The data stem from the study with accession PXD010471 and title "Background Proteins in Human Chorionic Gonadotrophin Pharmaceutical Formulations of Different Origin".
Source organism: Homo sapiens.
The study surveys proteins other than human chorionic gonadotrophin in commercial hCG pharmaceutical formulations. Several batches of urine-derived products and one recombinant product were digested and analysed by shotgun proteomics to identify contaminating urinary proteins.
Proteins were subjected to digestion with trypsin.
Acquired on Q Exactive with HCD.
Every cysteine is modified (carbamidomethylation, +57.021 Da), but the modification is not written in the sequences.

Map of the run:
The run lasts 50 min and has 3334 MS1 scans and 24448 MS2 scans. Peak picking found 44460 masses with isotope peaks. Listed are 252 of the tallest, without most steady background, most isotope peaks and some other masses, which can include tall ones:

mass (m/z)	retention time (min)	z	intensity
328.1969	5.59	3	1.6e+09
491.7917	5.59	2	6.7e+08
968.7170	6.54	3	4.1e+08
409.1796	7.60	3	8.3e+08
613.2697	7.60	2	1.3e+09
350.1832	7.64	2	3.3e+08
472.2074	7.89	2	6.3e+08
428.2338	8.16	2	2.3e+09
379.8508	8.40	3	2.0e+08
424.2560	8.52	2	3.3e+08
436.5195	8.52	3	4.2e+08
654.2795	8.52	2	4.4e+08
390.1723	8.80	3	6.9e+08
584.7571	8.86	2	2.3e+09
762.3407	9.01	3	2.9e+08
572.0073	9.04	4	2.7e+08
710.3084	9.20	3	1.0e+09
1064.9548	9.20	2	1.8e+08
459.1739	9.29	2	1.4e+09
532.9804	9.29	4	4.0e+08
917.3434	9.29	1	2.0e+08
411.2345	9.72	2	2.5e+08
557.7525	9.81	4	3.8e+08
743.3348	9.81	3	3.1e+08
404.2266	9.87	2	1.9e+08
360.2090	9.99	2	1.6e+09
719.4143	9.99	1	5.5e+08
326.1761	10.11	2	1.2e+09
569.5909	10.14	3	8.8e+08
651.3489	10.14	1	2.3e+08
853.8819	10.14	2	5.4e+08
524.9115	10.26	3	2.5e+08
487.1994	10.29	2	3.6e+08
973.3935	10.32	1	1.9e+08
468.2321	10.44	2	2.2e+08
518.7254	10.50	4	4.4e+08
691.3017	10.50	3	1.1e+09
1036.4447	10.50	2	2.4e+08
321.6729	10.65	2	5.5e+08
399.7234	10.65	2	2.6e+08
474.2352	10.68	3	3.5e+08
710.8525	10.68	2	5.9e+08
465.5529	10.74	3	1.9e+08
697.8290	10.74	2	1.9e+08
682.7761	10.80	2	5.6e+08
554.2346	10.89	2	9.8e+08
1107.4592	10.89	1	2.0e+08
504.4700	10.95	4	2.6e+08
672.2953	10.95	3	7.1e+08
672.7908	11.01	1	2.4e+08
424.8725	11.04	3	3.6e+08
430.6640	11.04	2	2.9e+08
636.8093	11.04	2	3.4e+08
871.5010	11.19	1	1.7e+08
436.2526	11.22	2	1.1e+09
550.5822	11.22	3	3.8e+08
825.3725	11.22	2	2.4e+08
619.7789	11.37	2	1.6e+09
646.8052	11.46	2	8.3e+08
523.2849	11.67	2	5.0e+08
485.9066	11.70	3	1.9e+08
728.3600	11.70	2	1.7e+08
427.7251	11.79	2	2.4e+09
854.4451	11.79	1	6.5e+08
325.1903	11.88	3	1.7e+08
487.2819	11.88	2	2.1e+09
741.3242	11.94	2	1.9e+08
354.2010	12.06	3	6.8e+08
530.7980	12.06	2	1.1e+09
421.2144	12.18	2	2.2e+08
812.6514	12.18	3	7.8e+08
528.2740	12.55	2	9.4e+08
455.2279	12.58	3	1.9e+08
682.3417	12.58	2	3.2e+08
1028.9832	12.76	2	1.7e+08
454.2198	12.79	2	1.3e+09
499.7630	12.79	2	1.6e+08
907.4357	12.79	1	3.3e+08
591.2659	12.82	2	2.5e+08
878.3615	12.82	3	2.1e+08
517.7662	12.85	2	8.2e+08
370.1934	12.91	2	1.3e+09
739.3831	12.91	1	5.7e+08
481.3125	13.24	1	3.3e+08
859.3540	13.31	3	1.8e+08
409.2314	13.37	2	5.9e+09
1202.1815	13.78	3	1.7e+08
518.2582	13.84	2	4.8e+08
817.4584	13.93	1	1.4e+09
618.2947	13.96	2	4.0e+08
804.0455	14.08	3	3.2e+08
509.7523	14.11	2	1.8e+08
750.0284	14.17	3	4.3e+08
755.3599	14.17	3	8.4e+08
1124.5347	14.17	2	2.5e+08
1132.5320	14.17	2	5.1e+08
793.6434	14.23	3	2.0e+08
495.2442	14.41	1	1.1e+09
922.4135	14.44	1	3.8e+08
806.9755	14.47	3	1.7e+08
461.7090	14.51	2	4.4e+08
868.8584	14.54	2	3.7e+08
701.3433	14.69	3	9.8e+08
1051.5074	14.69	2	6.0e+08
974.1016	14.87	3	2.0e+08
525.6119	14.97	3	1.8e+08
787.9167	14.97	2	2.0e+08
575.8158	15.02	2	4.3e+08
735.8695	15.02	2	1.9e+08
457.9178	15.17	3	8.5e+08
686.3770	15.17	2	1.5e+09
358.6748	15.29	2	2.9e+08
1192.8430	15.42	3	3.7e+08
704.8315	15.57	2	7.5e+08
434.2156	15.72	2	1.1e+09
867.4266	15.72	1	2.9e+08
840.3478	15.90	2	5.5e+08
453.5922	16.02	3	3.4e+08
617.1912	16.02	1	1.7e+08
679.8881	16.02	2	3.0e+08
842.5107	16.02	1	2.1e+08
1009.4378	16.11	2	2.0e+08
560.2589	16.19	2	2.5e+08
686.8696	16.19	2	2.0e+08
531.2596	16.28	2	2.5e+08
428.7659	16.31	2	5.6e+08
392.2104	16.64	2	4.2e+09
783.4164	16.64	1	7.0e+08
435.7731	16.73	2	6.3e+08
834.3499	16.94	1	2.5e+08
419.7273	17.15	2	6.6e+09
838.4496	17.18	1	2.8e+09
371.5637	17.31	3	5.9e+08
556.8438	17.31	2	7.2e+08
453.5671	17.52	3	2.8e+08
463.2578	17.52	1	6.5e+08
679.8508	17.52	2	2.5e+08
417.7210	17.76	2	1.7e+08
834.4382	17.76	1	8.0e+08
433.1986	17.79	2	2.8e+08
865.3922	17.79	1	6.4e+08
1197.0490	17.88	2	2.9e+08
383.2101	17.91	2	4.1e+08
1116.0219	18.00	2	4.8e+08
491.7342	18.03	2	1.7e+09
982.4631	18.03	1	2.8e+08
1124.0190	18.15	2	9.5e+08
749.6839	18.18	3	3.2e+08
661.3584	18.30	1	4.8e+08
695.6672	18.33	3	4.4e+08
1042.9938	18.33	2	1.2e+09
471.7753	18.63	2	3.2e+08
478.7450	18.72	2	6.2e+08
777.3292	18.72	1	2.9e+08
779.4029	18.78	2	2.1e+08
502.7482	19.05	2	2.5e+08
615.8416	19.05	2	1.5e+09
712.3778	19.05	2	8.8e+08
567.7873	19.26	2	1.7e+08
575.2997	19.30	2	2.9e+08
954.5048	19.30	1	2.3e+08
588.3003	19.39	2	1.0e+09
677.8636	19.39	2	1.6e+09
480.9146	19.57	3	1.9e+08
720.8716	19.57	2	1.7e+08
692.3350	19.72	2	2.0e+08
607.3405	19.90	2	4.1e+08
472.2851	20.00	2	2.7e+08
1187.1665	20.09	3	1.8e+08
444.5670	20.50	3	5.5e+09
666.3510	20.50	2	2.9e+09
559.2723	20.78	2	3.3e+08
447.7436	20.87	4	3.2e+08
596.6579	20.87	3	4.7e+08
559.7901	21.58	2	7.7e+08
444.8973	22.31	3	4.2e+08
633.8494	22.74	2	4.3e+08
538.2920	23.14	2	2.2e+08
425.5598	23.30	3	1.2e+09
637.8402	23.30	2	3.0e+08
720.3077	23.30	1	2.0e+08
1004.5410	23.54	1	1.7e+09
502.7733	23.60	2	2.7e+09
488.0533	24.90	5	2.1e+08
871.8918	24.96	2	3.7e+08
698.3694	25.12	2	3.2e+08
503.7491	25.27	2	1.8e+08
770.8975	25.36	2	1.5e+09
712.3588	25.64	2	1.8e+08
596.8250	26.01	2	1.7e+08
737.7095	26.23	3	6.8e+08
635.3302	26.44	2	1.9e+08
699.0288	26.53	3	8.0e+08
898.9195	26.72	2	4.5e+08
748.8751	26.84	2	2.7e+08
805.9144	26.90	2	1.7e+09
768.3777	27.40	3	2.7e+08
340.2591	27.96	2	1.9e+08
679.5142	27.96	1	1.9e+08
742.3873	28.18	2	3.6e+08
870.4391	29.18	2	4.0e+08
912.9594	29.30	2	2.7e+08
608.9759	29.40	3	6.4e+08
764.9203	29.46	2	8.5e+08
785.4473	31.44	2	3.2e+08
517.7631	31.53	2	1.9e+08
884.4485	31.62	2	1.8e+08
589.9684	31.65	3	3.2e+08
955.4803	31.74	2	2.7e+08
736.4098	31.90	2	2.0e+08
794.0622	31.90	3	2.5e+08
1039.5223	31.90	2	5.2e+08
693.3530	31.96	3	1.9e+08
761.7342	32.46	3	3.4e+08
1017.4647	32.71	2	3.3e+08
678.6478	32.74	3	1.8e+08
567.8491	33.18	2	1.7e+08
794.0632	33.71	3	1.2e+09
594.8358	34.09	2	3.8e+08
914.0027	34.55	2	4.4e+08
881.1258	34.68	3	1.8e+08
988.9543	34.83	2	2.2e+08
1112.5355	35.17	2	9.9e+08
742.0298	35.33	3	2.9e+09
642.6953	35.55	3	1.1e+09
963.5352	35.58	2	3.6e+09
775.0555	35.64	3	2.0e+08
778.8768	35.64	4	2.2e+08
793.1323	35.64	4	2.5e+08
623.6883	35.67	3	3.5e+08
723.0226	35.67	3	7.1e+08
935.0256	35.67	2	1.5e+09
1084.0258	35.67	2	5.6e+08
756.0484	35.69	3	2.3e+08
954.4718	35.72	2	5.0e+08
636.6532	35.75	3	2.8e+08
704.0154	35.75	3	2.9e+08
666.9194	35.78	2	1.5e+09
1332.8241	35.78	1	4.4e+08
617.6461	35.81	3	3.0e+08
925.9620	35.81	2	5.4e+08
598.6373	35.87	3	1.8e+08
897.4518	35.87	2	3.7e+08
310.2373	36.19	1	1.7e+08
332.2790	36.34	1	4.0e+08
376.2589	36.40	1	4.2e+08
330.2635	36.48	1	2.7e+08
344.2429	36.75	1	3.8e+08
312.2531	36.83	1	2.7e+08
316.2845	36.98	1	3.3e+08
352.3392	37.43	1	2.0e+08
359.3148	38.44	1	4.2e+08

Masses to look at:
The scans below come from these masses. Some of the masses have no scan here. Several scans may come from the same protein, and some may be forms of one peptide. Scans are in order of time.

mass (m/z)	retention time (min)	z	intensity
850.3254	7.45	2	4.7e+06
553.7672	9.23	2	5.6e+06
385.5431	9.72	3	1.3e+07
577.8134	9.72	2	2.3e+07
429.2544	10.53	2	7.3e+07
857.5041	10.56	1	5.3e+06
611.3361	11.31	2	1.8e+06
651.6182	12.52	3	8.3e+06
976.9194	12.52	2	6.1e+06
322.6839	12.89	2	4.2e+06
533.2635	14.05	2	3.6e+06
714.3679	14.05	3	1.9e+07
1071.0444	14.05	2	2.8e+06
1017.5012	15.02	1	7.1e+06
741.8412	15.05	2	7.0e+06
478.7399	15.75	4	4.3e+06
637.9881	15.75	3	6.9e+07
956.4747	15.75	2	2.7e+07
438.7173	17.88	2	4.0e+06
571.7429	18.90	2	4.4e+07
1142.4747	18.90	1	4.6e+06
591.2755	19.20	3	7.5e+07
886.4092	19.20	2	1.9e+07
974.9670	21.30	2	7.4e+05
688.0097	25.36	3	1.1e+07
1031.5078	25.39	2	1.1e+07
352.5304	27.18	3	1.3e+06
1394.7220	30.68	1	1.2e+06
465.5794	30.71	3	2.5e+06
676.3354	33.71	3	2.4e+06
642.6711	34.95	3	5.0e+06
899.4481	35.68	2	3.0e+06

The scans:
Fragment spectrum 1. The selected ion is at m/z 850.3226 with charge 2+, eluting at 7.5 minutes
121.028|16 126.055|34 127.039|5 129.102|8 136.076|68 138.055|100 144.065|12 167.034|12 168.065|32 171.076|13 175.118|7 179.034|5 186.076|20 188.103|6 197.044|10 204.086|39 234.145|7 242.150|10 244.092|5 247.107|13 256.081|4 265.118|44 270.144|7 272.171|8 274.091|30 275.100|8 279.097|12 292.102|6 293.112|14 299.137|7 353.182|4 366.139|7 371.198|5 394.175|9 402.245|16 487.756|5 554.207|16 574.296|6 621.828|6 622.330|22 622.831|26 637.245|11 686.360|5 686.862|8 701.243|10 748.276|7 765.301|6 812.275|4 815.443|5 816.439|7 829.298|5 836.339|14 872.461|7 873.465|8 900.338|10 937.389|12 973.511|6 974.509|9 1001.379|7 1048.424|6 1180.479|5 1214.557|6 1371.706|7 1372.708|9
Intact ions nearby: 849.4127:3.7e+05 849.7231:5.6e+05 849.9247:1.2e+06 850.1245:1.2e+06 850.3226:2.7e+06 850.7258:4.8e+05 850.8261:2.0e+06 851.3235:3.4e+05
Fragment matches:
| m/z | ion |
|---|---|
| 234.145 | y2 |
| 394.175 | y3 |
| 554.207 | y4 |
| 701.243 | y5 |
| 829.298 | y6 |
| 900.338 | y7 |
| 1001.379 | y8 |
| 293.112 | b2 |
| 129.102 | y1-H2O |
| 637.245 | y5-CH4SO |
| 765.301 | y6-CH4SO |
| 812.275 | y6-NH3 |
| 836.339 | y7-CH4SO |
| 937.389 | y8-CH4SO |
| 275.100 | b2-H2O |
| 265.118 | a2 |
| 136.076 | Y immonium |
Call: EYYDQTAQM[Oxidation]CCSK
Chance of being right: 0.99
Also possible: n/a

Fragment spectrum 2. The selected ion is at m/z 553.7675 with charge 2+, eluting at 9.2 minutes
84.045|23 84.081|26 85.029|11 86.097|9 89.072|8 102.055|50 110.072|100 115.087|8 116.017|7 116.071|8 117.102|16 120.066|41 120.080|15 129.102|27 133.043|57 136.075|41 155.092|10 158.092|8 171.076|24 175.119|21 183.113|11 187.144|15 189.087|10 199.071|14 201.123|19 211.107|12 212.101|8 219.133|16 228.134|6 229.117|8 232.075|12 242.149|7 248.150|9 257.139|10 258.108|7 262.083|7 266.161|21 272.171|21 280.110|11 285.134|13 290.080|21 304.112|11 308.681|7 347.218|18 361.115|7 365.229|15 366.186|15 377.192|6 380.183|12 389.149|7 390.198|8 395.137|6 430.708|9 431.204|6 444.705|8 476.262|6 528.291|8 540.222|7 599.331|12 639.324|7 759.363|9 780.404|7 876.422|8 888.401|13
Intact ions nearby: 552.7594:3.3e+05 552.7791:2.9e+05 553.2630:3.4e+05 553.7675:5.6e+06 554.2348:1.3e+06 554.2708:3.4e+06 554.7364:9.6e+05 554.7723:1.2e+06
Fragment matches:
| m/z | ion |
|---|---|
| 120.066 | y1 |
| 219.133 | y2 |
| 266.161 | b2 |
| 365.229 | b3 |
| 528.291 | b4 |
| 599.331 | b5 |
| 759.363 | b6 |
| 380.183 | b6++ |
| 888.401 | b7 |
| 444.705 | b7++ |
| 102.055 | y1-H2O |
| 201.123 | y2-H2O |
| 248.150 | b2-H2O |
| 347.218 | b3-H2O |
| 361.115 | internal-ACE |
| 389.149 | internal-CEV |
| 395.137 | internal-YAC |
| 84.045 | E-H2O immonium |
| 84.081 | K-NH3 immonium |
| 110.072 | H immonium |
| 133.043 | C(cam) immonium |
| 136.075 | Y immonium |
Call: HKVYACEVT
Chance of being right: 0.99
Also possible: n/a

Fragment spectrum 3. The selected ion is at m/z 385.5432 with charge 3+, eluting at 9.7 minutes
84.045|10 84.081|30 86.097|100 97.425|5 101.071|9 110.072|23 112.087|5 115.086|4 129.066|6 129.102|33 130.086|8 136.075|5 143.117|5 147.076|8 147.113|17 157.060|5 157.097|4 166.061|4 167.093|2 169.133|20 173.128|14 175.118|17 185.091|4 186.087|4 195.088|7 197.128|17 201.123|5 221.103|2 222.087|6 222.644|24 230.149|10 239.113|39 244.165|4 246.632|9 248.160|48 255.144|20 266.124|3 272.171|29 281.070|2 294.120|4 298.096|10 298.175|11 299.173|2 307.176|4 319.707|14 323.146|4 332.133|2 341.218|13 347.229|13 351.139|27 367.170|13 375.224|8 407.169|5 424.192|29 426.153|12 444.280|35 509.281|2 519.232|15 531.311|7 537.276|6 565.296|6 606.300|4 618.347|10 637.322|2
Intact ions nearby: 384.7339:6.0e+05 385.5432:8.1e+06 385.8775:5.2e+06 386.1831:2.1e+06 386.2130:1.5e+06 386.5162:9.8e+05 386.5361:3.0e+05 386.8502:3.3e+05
Fragment matches:
| m/z | ion |
|---|---|
| 147.113 | y1 |
| 248.160 | y2 |
| 347.229 | y3 |
| 444.280 | y4 |
| 222.644 | y4++ |
| 531.311 | y5 |
| 618.347 | y6 |
| 239.113 | b2 |
| 367.170 | b3 |
| 424.192 | b4 |
| 537.276 | b5 |
| 129.102 | y1-H2O |
| 130.086 | y1-NH3 |
| 230.149 | y2-H2O |
| 221.103 | b2-H2O |
| 407.169 | b4-NH3 |
| 606.300 | b6-H2O |
| 509.281 | a5 |
| 157.097 | internal-SP-CO |
| 169.133 | internal-PV-CO |
| 173.128 | internal-LS-CO |
| 185.091 | internal-SP |
| 186.087 | internal-QG |
| 197.128 | internal-PV |
| 201.123 | internal-LS |
| 266.124 | internal-HQ |
| 298.175 | internal-PVT |
| 299.173 | internal-QGL |
| 323.146 | internal-HQG |
| 84.045 | Q-NH3 immonium |
| 84.081 | K-NH3 immonium |
| 86.097 | L/I immonium |
| 101.071 | Q immonium |
| 110.072 | H immonium |
Call: THQGLSSPVTK
Chance of being right: 0.99
Also possible: n/a

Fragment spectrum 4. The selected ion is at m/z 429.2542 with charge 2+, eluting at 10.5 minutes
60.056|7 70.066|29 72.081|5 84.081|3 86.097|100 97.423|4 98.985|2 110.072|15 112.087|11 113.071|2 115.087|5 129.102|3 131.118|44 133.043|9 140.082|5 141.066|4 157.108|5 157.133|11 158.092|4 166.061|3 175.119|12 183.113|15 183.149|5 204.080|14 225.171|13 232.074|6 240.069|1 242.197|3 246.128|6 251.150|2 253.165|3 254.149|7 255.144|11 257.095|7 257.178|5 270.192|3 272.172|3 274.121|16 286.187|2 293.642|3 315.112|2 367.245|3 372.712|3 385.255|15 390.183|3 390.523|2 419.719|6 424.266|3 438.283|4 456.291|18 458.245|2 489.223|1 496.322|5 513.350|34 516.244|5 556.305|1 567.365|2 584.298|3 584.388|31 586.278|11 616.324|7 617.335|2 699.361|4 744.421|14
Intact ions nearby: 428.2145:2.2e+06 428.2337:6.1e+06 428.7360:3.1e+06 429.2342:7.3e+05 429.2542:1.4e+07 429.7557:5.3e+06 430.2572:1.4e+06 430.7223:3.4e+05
Fragment matches:
| m/z | ion |
|---|---|
| 513.350 | y4 |
| 257.178 | y4++ |
| 584.388 | y5 |
| 744.421 | y6 |
| 372.712 | y6++ |
| 274.121 | b2 |
| 129.102 | y1-H2O |
| 286.187 | y2-NH3 |
| 496.322 | y4-NH3 |
| 567.365 | y5-NH3 |
| 246.128 | a2 |
| 204.080 | internal-CA-CO |
| 232.074 | internal-CA |
| 242.197 | internal-LR-CO |
| 270.192 | internal-LR |
| 367.245 | internal-PLR |
| 438.283 | internal-APLR |
| 70.066 | P immonium |
| 84.081 | K-NH3 immonium |
| 86.097 | L/I immonium |
| 112.087 | R-NH3 immonium |
| 133.043 | C(cam) immonium |
Call: LCAPLRK
Chance of being right: 0.85
Also possible: anything else - 0.15

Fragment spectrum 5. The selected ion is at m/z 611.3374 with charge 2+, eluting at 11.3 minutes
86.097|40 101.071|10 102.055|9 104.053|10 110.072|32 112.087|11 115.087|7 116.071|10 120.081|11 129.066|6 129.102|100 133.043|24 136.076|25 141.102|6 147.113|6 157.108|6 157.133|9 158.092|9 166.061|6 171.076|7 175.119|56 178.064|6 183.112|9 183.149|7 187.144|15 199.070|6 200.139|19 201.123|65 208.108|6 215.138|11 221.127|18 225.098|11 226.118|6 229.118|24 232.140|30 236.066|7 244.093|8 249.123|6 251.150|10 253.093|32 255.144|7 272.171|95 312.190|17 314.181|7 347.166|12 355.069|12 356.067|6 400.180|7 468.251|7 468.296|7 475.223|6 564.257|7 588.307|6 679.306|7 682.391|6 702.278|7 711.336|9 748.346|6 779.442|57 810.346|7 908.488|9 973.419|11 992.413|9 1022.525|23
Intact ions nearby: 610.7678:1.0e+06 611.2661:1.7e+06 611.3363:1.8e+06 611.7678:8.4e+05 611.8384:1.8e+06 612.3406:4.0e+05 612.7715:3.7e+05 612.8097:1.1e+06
Fragment matches:
| m/z | ion |
|---|---|
| 215.138 | y2 |
| 312.190 | y3 |
| 468.296 | y4 |
| 682.391 | y6 |
| 779.442 | y7 |
| 908.488 | y8 |
| 1022.525 | y9 |
| 200.139 | b2 |
| 314.181 | b3 |
| 183.112 | b2-NH3 |
| 102.055 | E immonium |
| 112.087 | R-NH3 immonium |
Call: AKNEPVDRPPV
Chance of being right: 0.99
Also possible: n/a

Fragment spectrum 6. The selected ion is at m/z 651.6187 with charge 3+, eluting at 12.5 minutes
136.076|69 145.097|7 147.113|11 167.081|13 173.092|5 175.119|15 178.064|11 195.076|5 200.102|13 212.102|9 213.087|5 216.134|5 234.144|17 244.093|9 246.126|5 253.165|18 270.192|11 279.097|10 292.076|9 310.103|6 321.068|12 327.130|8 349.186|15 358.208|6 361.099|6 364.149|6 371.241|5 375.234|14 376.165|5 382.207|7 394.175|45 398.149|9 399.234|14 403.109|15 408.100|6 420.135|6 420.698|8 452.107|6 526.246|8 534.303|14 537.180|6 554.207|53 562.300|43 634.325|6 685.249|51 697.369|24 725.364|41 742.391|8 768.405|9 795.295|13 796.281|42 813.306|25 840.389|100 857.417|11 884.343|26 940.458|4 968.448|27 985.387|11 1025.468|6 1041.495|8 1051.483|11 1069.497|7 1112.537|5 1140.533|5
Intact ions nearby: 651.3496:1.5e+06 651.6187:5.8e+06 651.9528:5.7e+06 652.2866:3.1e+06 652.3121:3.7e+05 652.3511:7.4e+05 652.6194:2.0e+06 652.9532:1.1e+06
Compared with scan 1, this peptide measures about 253.20 Da heavier. Shared peaks include that scan's y2, y3 and y4.
Fragment matches:
| m/z | ion |
|---|---|
| 147.113 | y1 |
| 234.144 | y2 |
| 394.175 | y3 |
| 554.207 | y4 |
| 685.249 | y5 |
| 813.306 | y6 |
| 884.343 | y7 |
| 985.387 | y8 |
| 270.192 | b2 |
| 399.234 | b3 |
| 562.300 | b4 |
| 725.364 | b5 |
| 840.389 | b6 |
| 420.698 | b6++ |
| 968.448 | b7 |
| 1069.497 | b8 |
| 1140.533 | b9 |
| 216.134 | y2-H2O |
| 376.165 | y3-H2O |
| 537.180 | y4-NH3 |
| 795.295 | y6-H2O |
| 796.281 | y6-NH3 |
| 398.149 | y6-H2O++ |
| 253.165 | b2-NH3 |
| 382.207 | b3-NH3 |
| 1051.483 | b8-H2O |
| 526.246 | b8-H2O++ |
| 371.241 | a3 |
| 534.303 | a4 |
| 697.369 | a5 |
| 940.458 | a7 |
| 1041.495 | a8 |
| 1112.537 | a9 |
| 145.097 | internal-TA-CO |
| 173.092 | internal-TA |
| 200.102 | internal-AQ |
| 244.093 | internal-DQ |
| 279.097 | internal-YD |
| 321.068 | internal-CC |
| 408.100 | internal-CCS |
| 420.135 | internal-QMC |
| 452.107 | internal-MCC |
| 136.076 | Y immonium |
Call: LREYYDQTAQMCCSK
Chance of being right: 0.99
Also possible: n/a

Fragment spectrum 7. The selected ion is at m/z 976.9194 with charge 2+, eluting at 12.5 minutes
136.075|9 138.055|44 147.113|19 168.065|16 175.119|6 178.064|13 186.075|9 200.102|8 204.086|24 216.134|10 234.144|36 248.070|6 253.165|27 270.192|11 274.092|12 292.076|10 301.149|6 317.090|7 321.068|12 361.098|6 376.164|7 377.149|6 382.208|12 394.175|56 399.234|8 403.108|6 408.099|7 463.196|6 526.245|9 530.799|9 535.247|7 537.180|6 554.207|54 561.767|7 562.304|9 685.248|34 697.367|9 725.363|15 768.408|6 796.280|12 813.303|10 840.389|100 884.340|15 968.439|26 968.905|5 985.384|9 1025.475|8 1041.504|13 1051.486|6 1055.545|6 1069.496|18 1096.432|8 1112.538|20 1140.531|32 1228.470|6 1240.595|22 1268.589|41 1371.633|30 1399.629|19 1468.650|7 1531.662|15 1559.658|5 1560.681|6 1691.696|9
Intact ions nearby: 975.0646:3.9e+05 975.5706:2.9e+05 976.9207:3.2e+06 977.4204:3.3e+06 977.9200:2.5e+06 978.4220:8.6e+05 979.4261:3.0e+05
The same neutral mass as scan 6, in a different charge state and at about the same time. The peaks in common include scan 6's y1, y2, y3, y4, y5, y6, y7 and y8.
Fragment matches:
| m/z | ion |
|---|---|
| 147.113 | y1 |
| 234.144 | y2 |
| 394.175 | y3 |
| 554.207 | y4 |
| 685.248 | y5 |
| 813.303 | y6 |
| 884.340 | y7 |
| 985.384 | y8 |
| 1228.470 | y10 |
| 270.192 | b2 |
| 399.234 | b3 |
| 725.363 | b5 |
| 840.389 | b6 |
| 968.439 | b7 |
| 1069.496 | b8 |
| 535.247 | b8++ |
| 1140.531 | b9 |
| 1268.589 | b10 |
| 1399.629 | b11 |
| 1559.658 | b12 |
| 216.134 | y2-H2O |
| 376.164 | y3-H2O |
| 377.149 | y3-NH3 |
| 537.180 | y4-NH3 |
| 796.280 | y6-NH3 |
| 253.165 | b2-NH3 |
| 382.208 | b3-NH3 |
| 1051.486 | b8-H2O |
| 526.245 | b8-H2O++ |
| 561.767 | b9-H2O++ |
| 697.367 | a5 |
| 1041.504 | a8 |
| 1112.538 | a9 |
| 1240.595 | a10 |
| 1371.633 | a11 |
| 1531.662 | a12 |
| 200.102 | internal-AQ |
| 248.070 | internal-CS |
| 292.076 | internal-MC |
| 301.149 | internal-QTA |
| 321.068 | internal-CC |
| 408.099 | internal-CCS |
| 136.075 | Y immonium |
Call: LREYYDQTAQMCCSK
Chance of being right: 0.99
Also possible: n/a

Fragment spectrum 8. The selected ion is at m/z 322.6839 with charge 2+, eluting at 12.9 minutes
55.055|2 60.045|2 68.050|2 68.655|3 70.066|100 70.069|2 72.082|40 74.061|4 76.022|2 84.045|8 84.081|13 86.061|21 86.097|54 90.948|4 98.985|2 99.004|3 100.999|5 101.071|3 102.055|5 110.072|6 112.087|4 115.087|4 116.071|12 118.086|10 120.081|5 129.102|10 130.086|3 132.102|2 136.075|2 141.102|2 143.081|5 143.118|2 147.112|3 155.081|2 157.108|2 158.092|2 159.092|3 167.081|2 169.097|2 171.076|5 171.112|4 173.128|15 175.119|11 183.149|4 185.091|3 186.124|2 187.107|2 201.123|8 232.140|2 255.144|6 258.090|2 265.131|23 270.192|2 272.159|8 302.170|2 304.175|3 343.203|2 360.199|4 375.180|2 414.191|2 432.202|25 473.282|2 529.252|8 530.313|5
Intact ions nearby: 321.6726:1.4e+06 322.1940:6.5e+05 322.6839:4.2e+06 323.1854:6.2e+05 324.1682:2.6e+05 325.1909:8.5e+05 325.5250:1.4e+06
Fragment matches: none
Call: no confident match

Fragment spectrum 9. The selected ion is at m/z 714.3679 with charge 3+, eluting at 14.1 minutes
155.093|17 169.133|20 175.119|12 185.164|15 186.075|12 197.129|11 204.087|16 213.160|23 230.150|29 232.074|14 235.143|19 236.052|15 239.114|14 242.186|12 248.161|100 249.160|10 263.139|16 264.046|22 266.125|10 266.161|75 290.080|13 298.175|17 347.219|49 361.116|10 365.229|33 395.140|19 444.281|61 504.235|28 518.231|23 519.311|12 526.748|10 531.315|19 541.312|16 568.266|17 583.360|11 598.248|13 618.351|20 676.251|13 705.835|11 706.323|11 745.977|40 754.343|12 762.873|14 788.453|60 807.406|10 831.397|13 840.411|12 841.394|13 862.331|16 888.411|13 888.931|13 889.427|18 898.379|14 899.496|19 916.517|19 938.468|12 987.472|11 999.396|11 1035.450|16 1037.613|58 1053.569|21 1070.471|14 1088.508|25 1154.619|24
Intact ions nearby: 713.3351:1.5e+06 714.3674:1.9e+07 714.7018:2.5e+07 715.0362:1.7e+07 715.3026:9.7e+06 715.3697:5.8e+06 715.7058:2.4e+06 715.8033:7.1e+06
Against scan 3, this peptide measures about 986.47 Da heavier. Shared peaks include scan 3's y2, y4, y5 and y6.
Fragment matches:
| m/z | ion |
|---|---|
| 248.161 | y2 |
| 444.281 | y4 |
| 531.315 | y5 |
| 618.351 | y6 |
| 788.453 | y8 |
| 916.517 | y9 |
| 1053.569 | y10 |
| 1154.619 | y11 |
| 807.406 | y15++ |
| 888.931 | y16++ |
| 938.468 | y17++ |
| 266.161 | b2 |
| 365.229 | b3 |
| 888.411 | b7 |
| 987.472 | b8 |
| 1088.508 | b9 |
| 705.835 | b12++ |
| 230.150 | y2-H2O |
| 899.496 | y9-NH3 |
| 762.873 | y14-H2O++ |
| 347.219 | b3-H2O |
| 840.411 | b15-H2O++ |
| 889.427 | b16-NH3++ |
| 169.133 | internal-PV-CO |
| 197.129 | internal-PV |
| 232.074 | internal-AC |
| 235.143 | internal-VY-CO |
| 239.114 | internal-TH |
| 263.139 | internal-VY |
| 266.125 | internal-HQ |
| 290.080 | internal-CE |
| 298.175 | internal-PVT |
| 361.116 | internal-ACE |
| 395.140 | internal-YAC |
Call: HKVYACEVTHQGLSSPVTK
Chance of being right: 0.99
Also possible: n/a

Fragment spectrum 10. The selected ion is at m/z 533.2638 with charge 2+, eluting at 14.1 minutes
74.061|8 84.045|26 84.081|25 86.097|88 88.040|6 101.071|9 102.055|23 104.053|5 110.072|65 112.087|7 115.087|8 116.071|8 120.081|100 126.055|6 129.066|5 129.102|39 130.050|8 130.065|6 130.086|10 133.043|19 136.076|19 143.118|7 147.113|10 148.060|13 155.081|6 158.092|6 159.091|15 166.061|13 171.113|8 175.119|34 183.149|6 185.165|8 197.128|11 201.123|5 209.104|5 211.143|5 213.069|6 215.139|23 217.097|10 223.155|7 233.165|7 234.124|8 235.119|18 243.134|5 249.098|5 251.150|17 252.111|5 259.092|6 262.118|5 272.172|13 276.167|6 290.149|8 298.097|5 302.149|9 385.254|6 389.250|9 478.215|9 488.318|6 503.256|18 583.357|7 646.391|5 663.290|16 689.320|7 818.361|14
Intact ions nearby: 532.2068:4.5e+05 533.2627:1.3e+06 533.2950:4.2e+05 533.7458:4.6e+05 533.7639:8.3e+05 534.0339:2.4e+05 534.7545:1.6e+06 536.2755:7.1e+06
Fragment matches:
| m/z | ion |
|---|---|
| 175.119 | y1 |
| 503.256 | y5 |
| 663.290 | y6 |
| 290.149 | b3 |
| 158.092 | y1-NH3 |
| 115.087 | a2 |
| 86.097 | L/I immonium |
| 112.087 | R-NH3 immonium |
| 120.081 | F immonium |
| 133.043 | C(cam) immonium |
Call: AAFICPGSSR
Chance of being right: 0.65
Also possible: anything else - 0.35

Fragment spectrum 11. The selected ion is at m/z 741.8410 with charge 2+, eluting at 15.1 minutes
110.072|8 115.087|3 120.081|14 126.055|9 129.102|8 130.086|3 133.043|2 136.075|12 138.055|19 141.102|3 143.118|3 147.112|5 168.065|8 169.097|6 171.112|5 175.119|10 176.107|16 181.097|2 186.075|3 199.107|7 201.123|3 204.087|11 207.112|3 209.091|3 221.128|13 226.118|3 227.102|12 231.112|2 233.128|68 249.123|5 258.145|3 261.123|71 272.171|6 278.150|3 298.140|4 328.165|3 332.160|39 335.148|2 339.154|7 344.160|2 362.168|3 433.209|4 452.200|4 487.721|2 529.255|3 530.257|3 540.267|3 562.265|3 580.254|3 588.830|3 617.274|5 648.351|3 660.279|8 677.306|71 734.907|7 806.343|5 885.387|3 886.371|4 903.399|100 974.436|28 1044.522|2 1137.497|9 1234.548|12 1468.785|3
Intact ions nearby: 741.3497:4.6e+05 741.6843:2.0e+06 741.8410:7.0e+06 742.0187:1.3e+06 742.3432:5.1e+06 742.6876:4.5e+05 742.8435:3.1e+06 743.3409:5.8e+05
Fragment matches:
| m/z | ion |
|---|---|
| 175.119 | y1 |
| 335.148 | y2 |
| 580.254 | y5 |
| 677.306 | y6 |
| 339.154 | y6++ |
| 806.343 | y7 |
| 903.399 | y8 |
| 452.200 | y8++ |
| 974.436 | y9 |
| 487.721 | y9++ |
| 1137.497 | y10 |
| 1234.548 | y11 |
| 249.123 | b2 |
| 660.279 | y6-NH3 |
| 885.387 | y8-H2O |
| 886.371 | y8-NH3 |
| 231.112 | b2-H2O |
| 328.165 | b3-H2O |
| 562.265 | b5-H2O |
| 221.128 | a2 |
| 141.102 | internal-AP-CO |
| 169.097 | internal-AP |
| 171.112 | internal-TP-CO |
| 181.097 | internal-TP-H2O |
| 199.107 | internal-TP |
| 209.091 | internal-PE-H2O |
| 227.102 | internal-PE |
| 233.128 | internal-PY-CO |
| 261.123 | internal-PY |
| 298.140 | internal-APE |
| 332.160 | internal-PYA |
| 344.160 | internal-TPY-H2O |
| 362.168 | internal-TPY |
| 433.209 | internal-TPYA |
| 120.081 | F immonium |
| 133.043 | C(cam) immonium |
| 136.075 | Y immonium |
Call: FTPYAPEPGSTCR
Chance of being right: 0.99
Also possible: n/a

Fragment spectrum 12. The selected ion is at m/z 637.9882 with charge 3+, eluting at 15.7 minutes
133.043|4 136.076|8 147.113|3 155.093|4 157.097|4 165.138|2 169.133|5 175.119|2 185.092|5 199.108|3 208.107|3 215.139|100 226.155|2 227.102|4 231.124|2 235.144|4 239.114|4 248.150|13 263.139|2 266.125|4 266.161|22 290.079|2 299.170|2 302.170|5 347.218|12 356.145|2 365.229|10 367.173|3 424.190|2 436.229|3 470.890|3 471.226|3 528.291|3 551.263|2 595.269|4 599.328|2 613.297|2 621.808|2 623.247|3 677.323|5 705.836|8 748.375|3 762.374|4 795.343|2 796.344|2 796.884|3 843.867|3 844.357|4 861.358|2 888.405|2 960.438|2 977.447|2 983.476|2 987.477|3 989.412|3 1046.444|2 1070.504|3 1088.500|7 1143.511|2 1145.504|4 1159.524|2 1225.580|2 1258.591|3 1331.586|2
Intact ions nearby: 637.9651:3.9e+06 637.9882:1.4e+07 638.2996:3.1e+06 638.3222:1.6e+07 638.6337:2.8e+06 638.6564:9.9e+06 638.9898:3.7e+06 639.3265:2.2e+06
Relative to scan 9, the neutral mass is about 229.14 Da lighter. Shared peaks include scan 9's b2, b3, b7, b8 and b12++. Shifted by that mass: scan 9's y4 to 215.139 (y2 here), y5 to 302.170 (y3 here).
Fragment matches:
| m/z | ion |
|---|---|
| 215.139 | y2 |
| 302.170 | y3 |
| 266.161 | b2 |
| 365.229 | b3 |
| 528.291 | b4 |
| 599.328 | b5 |
| 888.405 | b7 |
| 987.477 | b8 |
| 1225.580 | b10 |
| 613.297 | b10++ |
| 677.323 | b11++ |
| 705.836 | b12++ |
| 762.374 | b13++ |
| 248.150 | b2-H2O |
| 347.218 | b3-H2O |
| 1070.504 | b9-H2O |
| 796.884 | b14-H2O++ |
| 157.097 | internal-SP-CO |
| 185.092 | internal-SP |
| 235.144 | internal-VY-CO |
| 239.114 | internal-TH |
| 263.139 | internal-VY |
| 266.125 | internal-HQ |
| 290.079 | internal-CE |
| 299.170 | internal-QGL |
| 367.173 | internal-THQ |
| 424.190 | internal-THQG |
| 436.229 | internal-HQGL |
| 133.043 | C(cam) immonium |
| 136.076 | Y immonium |
Call: HKVYACEVTHQGLSSPV
Chance of being right: 0.99
Also possible: n/a

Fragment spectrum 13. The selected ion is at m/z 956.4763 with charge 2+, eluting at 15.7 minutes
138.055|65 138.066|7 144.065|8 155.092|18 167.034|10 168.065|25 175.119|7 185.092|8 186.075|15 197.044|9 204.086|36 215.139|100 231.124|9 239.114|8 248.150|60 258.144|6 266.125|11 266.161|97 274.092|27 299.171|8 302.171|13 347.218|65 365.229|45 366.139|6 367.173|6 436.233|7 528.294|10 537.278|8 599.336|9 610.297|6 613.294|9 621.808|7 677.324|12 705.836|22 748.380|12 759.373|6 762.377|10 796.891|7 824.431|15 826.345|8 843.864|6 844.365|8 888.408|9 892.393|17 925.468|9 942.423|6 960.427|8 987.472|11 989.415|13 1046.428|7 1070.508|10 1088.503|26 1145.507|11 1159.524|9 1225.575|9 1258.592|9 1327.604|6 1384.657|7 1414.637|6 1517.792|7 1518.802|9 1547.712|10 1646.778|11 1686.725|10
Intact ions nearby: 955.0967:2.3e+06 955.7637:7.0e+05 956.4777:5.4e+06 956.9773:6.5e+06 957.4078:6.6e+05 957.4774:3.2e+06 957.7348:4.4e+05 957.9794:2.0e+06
Same neutral mass as scan 12, in a different charge state and at about the same time. Shared peaks include scan 12's b8, b10, b10++, b11++, b12++, b13++, y2 and y3.
Fragment matches:
| m/z | ion |
|---|---|
| 215.139 | y2 |
| 302.171 | y3 |
| 824.431 | y8 |
| 925.468 | y9 |
| 1384.657 | y13 |
| 1547.712 | y14 |
| 1646.778 | y15 |
| 266.161 | b2 |
| 365.229 | b3 |
| 528.294 | b4 |
| 599.336 | b5 |
| 759.373 | b6 |
| 888.408 | b7 |
| 987.472 | b8 |
| 1088.503 | b9 |
| 1225.575 | b10 |
| 613.294 | b10++ |
| 677.324 | b11++ |
| 705.836 | b12++ |
| 762.377 | b13++ |
| 248.150 | b2-H2O |
| 347.218 | b3-H2O |
| 1070.508 | b9-H2O |
| 796.891 | b14-H2O++ |
| 185.092 | internal-SP |
| 239.114 | internal-TH |
| 258.144 | internal-GLS |
| 266.125 | internal-HQ |
| 299.171 | internal-QGL |
| 367.173 | internal-THQ |
| 436.233 | internal-HQGL |
Call: HKVYACEVTHQGLSSPV
Chance of being right: 0.99
Also possible: n/a

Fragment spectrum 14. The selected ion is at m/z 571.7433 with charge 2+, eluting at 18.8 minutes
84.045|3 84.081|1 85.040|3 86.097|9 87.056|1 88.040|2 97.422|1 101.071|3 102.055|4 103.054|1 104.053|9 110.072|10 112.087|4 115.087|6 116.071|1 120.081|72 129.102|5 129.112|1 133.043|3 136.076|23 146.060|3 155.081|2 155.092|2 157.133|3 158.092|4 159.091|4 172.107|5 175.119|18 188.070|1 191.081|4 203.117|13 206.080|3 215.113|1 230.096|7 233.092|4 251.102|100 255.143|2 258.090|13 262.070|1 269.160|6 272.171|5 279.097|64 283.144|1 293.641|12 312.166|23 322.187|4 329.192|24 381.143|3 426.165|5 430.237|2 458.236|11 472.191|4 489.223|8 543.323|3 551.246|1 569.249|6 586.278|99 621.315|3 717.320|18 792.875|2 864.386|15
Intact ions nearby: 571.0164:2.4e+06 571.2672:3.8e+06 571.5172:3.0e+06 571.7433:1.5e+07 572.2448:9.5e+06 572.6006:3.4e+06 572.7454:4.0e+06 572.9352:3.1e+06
Fragment matches:
| m/z | ion |
|---|---|
| 175.119 | y1 |
| 329.192 | y3 |
| 489.223 | y4 |
| 586.278 | y5 |
| 293.641 | y5++ |
| 717.320 | y6 |
| 864.386 | y7 |
| 279.097 | b2 |
| 426.165 | b3 |
| 158.092 | y1-NH3 |
| 215.113 | y2-NH3 |
| 312.166 | y3-NH3 |
| 472.191 | y4-NH3 |
| 569.249 | y5-NH3 |
| 88.040 | a1 |
| 251.102 | a2 |
| 155.081 | internal-PG |
| 230.096 | internal-PC-CO |
| 258.090 | internal-PC |
| 104.053 | M immonium |
| 112.087 | R-NH3 immonium |
| 120.081 | F immonium |
| 129.112 | R immonium |
| 133.043 | C(cam) immonium |
| 136.076 | Y immonium |
Call: DYFMPCPGR
Chance of being right: 0.99
Also possible: n/a

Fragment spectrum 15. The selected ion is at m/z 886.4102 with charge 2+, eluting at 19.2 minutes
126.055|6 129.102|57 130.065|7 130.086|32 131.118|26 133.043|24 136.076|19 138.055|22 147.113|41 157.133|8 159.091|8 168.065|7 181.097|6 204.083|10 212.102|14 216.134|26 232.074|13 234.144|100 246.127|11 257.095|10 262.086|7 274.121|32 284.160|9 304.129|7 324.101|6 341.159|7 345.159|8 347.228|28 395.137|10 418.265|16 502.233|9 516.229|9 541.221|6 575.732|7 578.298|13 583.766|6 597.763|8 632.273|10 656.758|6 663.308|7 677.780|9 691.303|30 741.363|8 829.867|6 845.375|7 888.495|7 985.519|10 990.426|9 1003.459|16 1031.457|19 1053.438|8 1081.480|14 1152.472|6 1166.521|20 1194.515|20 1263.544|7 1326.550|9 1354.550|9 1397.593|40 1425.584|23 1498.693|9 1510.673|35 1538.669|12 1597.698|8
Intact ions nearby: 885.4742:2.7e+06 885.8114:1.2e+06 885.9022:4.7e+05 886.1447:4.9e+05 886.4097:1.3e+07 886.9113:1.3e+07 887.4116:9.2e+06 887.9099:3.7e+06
Fragment matches:
| m/z | ion |
|---|---|
| 147.113 | y1 |
| 234.144 | y2 |
| 347.228 | y3 |
| 418.265 | y4 |
| 578.298 | y5 |
| 741.363 | y6 |
| 1498.693 | y12 |
| 829.867 | y13++ |
| 274.121 | b2 |
| 691.303 | b5 |
| 845.375 | b7 |
| 1031.457 | b8 |
| 516.229 | b8++ |
| 1194.515 | b9 |
| 597.763 | b9++ |
| 1354.550 | b10 |
| 677.780 | b10++ |
| 1425.584 | b11 |
| 1538.669 | b12 |
| 129.102 | y1-H2O |
| 130.086 | y1-NH3 |
| 216.134 | y2-H2O |
| 246.127 | a2 |
| 663.308 | a5 |
| 1003.459 | a8 |
| 1166.521 | a9 |
| 1326.550 | a10 |
| 1397.593 | a11 |
| 1510.673 | a12 |
| 232.074 | internal-CA |
| 262.086 | internal-CT |
| 324.101 | internal-YC |
| 341.159 | internal-PGW |
| 345.159 | internal-CAL |
| 395.137 | internal-YCA |
| 133.043 | C(cam) immonium |
| 136.076 | Y immonium |
| 159.091 | W immonium |
Call: ICTCRPGWYCALSK
Chance of being right: 0.99
Also possible: n/a

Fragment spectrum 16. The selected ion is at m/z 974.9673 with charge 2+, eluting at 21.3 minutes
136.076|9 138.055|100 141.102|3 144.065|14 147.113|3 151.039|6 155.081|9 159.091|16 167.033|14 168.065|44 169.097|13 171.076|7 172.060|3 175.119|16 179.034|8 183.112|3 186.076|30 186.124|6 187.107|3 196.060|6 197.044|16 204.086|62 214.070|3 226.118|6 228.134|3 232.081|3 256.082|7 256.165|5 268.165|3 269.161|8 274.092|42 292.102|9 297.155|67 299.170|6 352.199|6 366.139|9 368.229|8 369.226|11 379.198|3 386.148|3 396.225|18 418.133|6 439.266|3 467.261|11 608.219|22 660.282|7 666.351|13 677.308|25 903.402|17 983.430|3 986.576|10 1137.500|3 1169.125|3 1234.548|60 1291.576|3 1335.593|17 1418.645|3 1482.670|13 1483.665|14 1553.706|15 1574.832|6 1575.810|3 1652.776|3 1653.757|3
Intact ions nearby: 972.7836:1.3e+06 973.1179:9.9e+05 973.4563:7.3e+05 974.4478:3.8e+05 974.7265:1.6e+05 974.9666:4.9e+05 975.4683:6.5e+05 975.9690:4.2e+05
Against scan 11, the neutral mass is about 466.25 Da heavier. The peaks in common include scan 11's y1, y6, y8, y10 and y11.
Fragment matches:
| m/z | ion |
|---|---|
| 175.119 | y1 |
| 677.308 | y6 |
| 903.402 | y8 |
| 1137.500 | y10 |
| 1234.548 | y11 |
| 1335.593 | y12 |
| 1482.670 | y13 |
| 1553.706 | y14 |
| 1652.776 | y15 |
| 169.097 | b2 |
| 297.155 | b3 |
| 396.225 | b4 |
| 467.261 | b5 |
| 660.282 | y6-NH3 |
| 379.198 | b4-NH3 |
| 141.102 | a2 |
| 269.161 | a3 |
| 368.229 | a4 |
| 439.266 | a5 |
| 299.170 | internal-AQV |
| 136.076 | Y immonium |
| 1483.665 | y13 isotope |
Call: PAQVAFTPYAPEPGSTCR
Chance of being right: 0.99
Also possible: n/a

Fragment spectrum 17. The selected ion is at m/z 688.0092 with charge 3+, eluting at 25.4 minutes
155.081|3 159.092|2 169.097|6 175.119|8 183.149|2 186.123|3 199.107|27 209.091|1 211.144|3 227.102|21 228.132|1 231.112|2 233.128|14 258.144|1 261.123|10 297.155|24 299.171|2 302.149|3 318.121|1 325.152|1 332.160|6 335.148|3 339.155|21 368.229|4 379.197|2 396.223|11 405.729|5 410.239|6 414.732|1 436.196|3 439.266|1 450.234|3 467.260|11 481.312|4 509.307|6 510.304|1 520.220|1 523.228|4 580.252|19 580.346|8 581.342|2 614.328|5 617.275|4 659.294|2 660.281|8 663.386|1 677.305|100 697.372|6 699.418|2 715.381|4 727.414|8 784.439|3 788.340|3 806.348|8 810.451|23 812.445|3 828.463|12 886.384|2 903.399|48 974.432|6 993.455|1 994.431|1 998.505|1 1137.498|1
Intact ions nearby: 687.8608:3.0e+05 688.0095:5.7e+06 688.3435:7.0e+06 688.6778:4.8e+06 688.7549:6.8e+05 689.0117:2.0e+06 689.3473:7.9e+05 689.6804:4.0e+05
Against scan 16, the neutral mass is about 113.09 Da heavier. The peaks in common include that scan's y1, y6, y8 and y10. Moved by the same mass: that scan's b3 to 410.239 (b4 here), b4 to 509.307 (b5 here), b5 to 580.346 (b6 here).
Fragment matches:
| m/z | ion |
|---|---|
| 175.119 | y1 |
| 335.148 | y2 |
| 436.196 | y3 |
| 523.228 | y4 |
| 580.252 | y5 |
| 677.305 | y6 |
| 339.155 | y6++ |
| 806.348 | y7 |
| 903.399 | y8 |
| 974.432 | y9 |
| 1137.498 | y10 |
| 211.144 | b2 |
| 410.239 | b4 |
| 509.307 | b5 |
| 580.346 | b6 |
| 727.414 | b7 |
| 828.463 | b8 |
| 318.121 | y2-NH3 |
| 659.294 | y6-H2O |
| 660.281 | y6-NH3 |
| 788.340 | y7-H2O |
| 810.451 | b8-H2O |
| 183.149 | a2 |
| 481.312 | a5 |
| 699.418 | a7 |
| 155.081 | internal-PG |
| 169.097 | internal-PA |
| 199.107 | internal-TP |
| 209.091 | internal-PE-H2O |
| 227.102 | internal-PE |
| 228.132 | internal-QV |
| 233.128 | internal-PY-CO |
| 261.123 | internal-PY |
| 297.155 | internal-PAQ |
| 299.171 | internal-AQV |
| 332.160 | internal-PYA |
| 396.223 | internal-PAQV |
| 467.260 | internal-PAQVA |
| 614.328 | internal-PAQVAF |
Call: LPAQVAFTPYAPEPGSTCR
Chance of being right: 0.99
Also possible: n/a

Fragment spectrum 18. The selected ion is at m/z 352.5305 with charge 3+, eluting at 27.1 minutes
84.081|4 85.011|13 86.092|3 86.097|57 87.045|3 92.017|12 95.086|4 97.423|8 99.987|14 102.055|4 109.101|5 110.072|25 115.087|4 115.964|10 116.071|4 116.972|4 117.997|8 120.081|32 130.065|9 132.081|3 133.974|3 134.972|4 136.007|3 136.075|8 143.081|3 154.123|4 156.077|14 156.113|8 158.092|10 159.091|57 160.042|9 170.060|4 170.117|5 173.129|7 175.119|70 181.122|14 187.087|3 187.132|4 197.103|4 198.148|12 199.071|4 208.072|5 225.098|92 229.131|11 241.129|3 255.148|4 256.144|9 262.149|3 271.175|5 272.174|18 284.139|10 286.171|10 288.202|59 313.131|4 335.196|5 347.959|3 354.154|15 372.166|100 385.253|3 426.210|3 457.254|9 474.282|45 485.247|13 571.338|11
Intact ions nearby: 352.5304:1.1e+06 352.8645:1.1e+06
Fragment matches:
| m/z | ion |
|---|---|
| 175.119 | y1 |
| 288.202 | y2 |
| 474.282 | y3 |
| 571.338 | y4 |
| 286.171 | y4++ |
| 225.098 | b2 |
| 372.166 | b3 |
| 485.247 | b4 |
| 158.092 | y1-NH3 |
| 271.175 | y2-NH3 |
| 457.254 | y3-NH3 |
| 229.131 | y3-NH3++ |
| 354.154 | b3-H2O |
| 197.103 | a2 |
| 256.144 | internal-PW-CO |
| 284.139 | internal-PW |
| 86.097 | L/I immonium |
| 110.072 | H immonium |
| 120.081 | F immonium |
| 159.091 | W immonium |
Call: SHFLPWIR
Chance of being right: 0.99
Also possible: n/a

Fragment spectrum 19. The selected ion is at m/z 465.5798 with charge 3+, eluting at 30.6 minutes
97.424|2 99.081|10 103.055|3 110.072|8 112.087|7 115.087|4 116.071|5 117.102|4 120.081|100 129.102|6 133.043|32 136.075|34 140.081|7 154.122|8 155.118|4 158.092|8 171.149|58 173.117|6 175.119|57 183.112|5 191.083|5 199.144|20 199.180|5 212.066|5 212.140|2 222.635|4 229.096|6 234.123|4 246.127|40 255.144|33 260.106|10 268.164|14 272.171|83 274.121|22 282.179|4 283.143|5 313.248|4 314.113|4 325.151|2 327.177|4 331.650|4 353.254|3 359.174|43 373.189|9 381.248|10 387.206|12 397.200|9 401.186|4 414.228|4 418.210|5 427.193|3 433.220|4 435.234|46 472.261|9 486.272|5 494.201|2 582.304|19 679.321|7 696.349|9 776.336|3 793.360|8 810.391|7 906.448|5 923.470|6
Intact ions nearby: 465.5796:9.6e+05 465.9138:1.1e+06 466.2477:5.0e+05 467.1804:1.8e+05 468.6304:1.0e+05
Fragment matches:
| m/z | ion |
|---|---|
| 175.119 | y1 |
| 272.171 | y2 |
| 435.234 | y3 |
| 582.304 | y4 |
| 696.349 | y5 |
| 810.391 | y6 |
| 923.470 | y7 |
| 199.144 | b2 |
| 359.174 | b3 |
| 472.261 | b4 |
| 158.092 | y1-NH3 |
| 255.144 | y2-NH3 |
| 418.210 | y3-NH3 |
| 283.143 | y4-NH3++ |
| 679.321 | y5-NH3 |
| 793.360 | y6-NH3 |
| 906.448 | y7-NH3 |
| 171.149 | a2 |
| 246.127 | internal-CL-CO |
| 260.106 | internal-VC |
| 274.121 | internal-CL |
| 373.189 | internal-VCL |
| 387.206 | internal-CLL |
| 486.272 | internal-VCLL |
| 112.087 | R-NH3 immonium |
| 120.081 | F immonium |
| 133.043 | C(cam) immonium |
| 136.075 | Y immonium |
Call: VVCLLNNFYPR
Chance of being right: 0.99
Also possible: n/a

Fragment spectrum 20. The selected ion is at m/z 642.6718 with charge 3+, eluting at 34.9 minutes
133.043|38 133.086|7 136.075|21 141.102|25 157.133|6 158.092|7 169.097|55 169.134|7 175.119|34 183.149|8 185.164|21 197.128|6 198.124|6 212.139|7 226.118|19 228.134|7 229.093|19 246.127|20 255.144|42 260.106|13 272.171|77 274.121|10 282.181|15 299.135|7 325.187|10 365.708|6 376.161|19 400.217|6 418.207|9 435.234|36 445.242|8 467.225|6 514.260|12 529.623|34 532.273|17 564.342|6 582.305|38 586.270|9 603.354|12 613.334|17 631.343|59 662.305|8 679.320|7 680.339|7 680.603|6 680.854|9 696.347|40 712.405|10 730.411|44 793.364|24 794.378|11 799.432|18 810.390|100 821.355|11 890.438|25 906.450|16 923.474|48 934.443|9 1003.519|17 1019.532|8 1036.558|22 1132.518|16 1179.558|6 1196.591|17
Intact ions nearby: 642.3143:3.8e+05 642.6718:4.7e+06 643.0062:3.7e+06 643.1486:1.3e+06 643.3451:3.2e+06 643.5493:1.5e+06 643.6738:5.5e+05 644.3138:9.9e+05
Against scan 19, the neutral mass is about 531.28 Da heavier. Shared peaks include that scan's y1, y2, y3, y4, y5, y6 and y7. Shifted by that mass: scan 19's b2 to 730.411 (b8 here), b3 to 890.438 (b9 here), b4 to 1003.519 (b10 here).
Fragment matches:
| m/z | ion |
|---|---|
| 175.119 | y1 |
| 272.171 | y2 |
| 435.234 | y3 |
| 582.305 | y4 |
| 696.347 | y5 |
| 810.390 | y6 |
| 923.474 | y7 |
| 1036.558 | y8 |
| 1196.591 | y9 |
| 445.242 | b5 |
| 532.273 | b6 |
| 631.343 | b7 |
| 730.411 | b8 |
| 365.708 | b8++ |
| 890.438 | b9 |
| 1003.519 | b10 |
| 158.092 | y1-NH3 |
| 418.207 | y3-NH3 |
| 679.320 | y5-NH3 |
| 793.364 | y6-NH3 |
| 906.450 | y7-NH3 |
| 1019.532 | y8-NH3 |
| 1179.558 | y9-NH3 |
| 198.124 | b2-H2O |
| 255.144 | b3-H2O |
| 514.260 | b6-H2O |
| 613.334 | b7-H2O |
| 712.405 | b8-H2O |
| 228.134 | internal-LN |
| 229.093 | internal-NN |
| 246.127 | internal-CL-CO |
| 260.106 | internal-VC |
| 274.121 | internal-CL |
| 376.161 | internal-NNF |
| 133.043 | C(cam) immonium |
| 136.075 | Y immonium |
Call: KSGTASVVCLLNNFYPR
Chance of being right: 0.99
Also possible: n/a

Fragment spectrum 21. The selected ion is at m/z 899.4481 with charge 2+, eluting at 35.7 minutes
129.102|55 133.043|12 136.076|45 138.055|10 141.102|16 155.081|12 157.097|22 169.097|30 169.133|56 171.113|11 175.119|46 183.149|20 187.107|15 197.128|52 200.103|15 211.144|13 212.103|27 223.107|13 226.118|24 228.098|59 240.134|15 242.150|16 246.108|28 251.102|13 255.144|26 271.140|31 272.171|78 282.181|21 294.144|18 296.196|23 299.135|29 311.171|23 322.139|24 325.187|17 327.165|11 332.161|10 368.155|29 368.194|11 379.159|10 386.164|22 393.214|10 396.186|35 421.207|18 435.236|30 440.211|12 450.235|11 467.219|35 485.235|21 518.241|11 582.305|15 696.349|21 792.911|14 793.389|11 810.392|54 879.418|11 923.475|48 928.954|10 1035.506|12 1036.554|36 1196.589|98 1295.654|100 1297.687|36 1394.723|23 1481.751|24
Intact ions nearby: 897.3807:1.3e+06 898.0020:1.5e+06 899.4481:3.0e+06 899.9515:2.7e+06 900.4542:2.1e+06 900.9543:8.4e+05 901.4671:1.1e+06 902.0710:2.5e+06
Compared with scan 20, the neutral mass is about 128.11 Da lighter. Recurring here: that scan's y2, y3, y4, y5, y6, y7, y8 and y9.
Fragment matches:
| m/z | ion |
|---|---|
| 175.119 | y1 |
| 272.171 | y2 |
| 435.236 | y3 |
| 582.305 | y4 |
| 696.349 | y5 |
| 810.392 | y6 |
| 923.475 | y7 |
| 1036.554 | y8 |
| 1196.589 | y9 |
| 1295.654 | y10 |
| 1394.723 | y11 |
| 1481.751 | y12 |
| 246.108 | b3 |
| 255.144 | y2-NH3 |
| 228.098 | b3-H2O |
| 299.135 | b4-H2O |
| 386.164 | b5-H2O |
| 485.235 | b6-H2O |
| 169.097 | internal-SV-H2O |
| 187.107 | internal-SV |
| 133.043 | C(cam) immonium |
| 136.076 | Y immonium |
Call: SGTASVVCLLNNFYPR
Chance of being right: 0.99
Also possible: n/a

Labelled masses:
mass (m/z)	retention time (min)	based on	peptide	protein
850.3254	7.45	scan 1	EYYDQTAQM[Oxidation]CCSK	TNFRSF1B
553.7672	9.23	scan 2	HKVYACEVT	IGKC (or a close relative)
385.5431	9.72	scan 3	THQGLSSPVTK	IGKC (or a close relative)
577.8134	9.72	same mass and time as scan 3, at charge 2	THQGLSSPVTK	IGKC (or a close relative)
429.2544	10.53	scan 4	LCAPLRK	TNFRSF1B
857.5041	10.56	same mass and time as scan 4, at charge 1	LCAPLRK	TNFRSF1B
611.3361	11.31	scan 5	AKNEPVDRPPV	LRP1
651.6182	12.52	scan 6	LREYYDQTAQMCCSK	TNFRSF1B
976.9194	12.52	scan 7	LREYYDQTAQMCCSK	TNFRSF1B
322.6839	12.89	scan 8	unknown	-
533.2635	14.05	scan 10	AAFICPGSSR (uncertain)	HPX, if the peptide is right
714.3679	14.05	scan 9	HKVYACEVTHQGLSSPVTK	IGKC (or a close relative)
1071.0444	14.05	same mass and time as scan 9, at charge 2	HKVYACEVTHQGLSSPVTK	IGKC (or a close relative)
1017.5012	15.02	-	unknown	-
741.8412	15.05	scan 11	FTPYAPEPGSTCR	TNFRSF1B
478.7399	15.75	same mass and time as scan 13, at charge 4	HKVYACEVTHQGLSSPV	IGKC (or a close relative)
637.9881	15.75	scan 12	HKVYACEVTHQGLSSPV	IGKC (or a close relative)
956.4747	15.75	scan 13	HKVYACEVTHQGLSSPV	IGKC (or a close relative)
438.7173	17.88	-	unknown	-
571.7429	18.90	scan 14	DYFMPCPGR	HPX
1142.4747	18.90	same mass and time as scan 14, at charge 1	DYFMPCPGR	HPX
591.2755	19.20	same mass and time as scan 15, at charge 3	ICTCRPGWYCALSK	TNFRSF1B
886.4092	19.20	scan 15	ICTCRPGWYCALSK	TNFRSF1B
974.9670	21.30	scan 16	PAQVAFTPYAPEPGSTCR	TNFRSF1B
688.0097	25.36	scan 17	LPAQVAFTPYAPEPGSTCR	TNFRSF1B
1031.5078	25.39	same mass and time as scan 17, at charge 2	LPAQVAFTPYAPEPGSTCR	TNFRSF1B
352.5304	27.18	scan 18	SHFLPWIR	PLAU
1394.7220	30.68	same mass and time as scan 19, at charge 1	VVCLLNNFYPR	IGKC (or a close relative)
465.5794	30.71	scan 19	VVCLLNNFYPR	IGKC (or a close relative)
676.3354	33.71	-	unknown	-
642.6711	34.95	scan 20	KSGTASVVCLLNNFYPR	IGKC (or a close relative)
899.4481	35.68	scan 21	SGTASVVCLLNNFYPR	IGKC (or a close relative)

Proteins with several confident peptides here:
- Scans 1, 4, 6, 7, 11, 15, 16 and 17: 7 peptides of Tumor necrosis factor receptor superfamily member 1B (TNFRSF1B, P20333). These scans cover residues 23-56, 117-130 and 136-142 of its 461 residues.
- Scans 2, 3, 9, 12, 13, 19, 20 and 21: 7 peptides of Immunoglobulin kappa constant (IGKC, P01834). These scans cover residues 19-35 and 82-100 of its 107 residues. Each could also come from a close relative.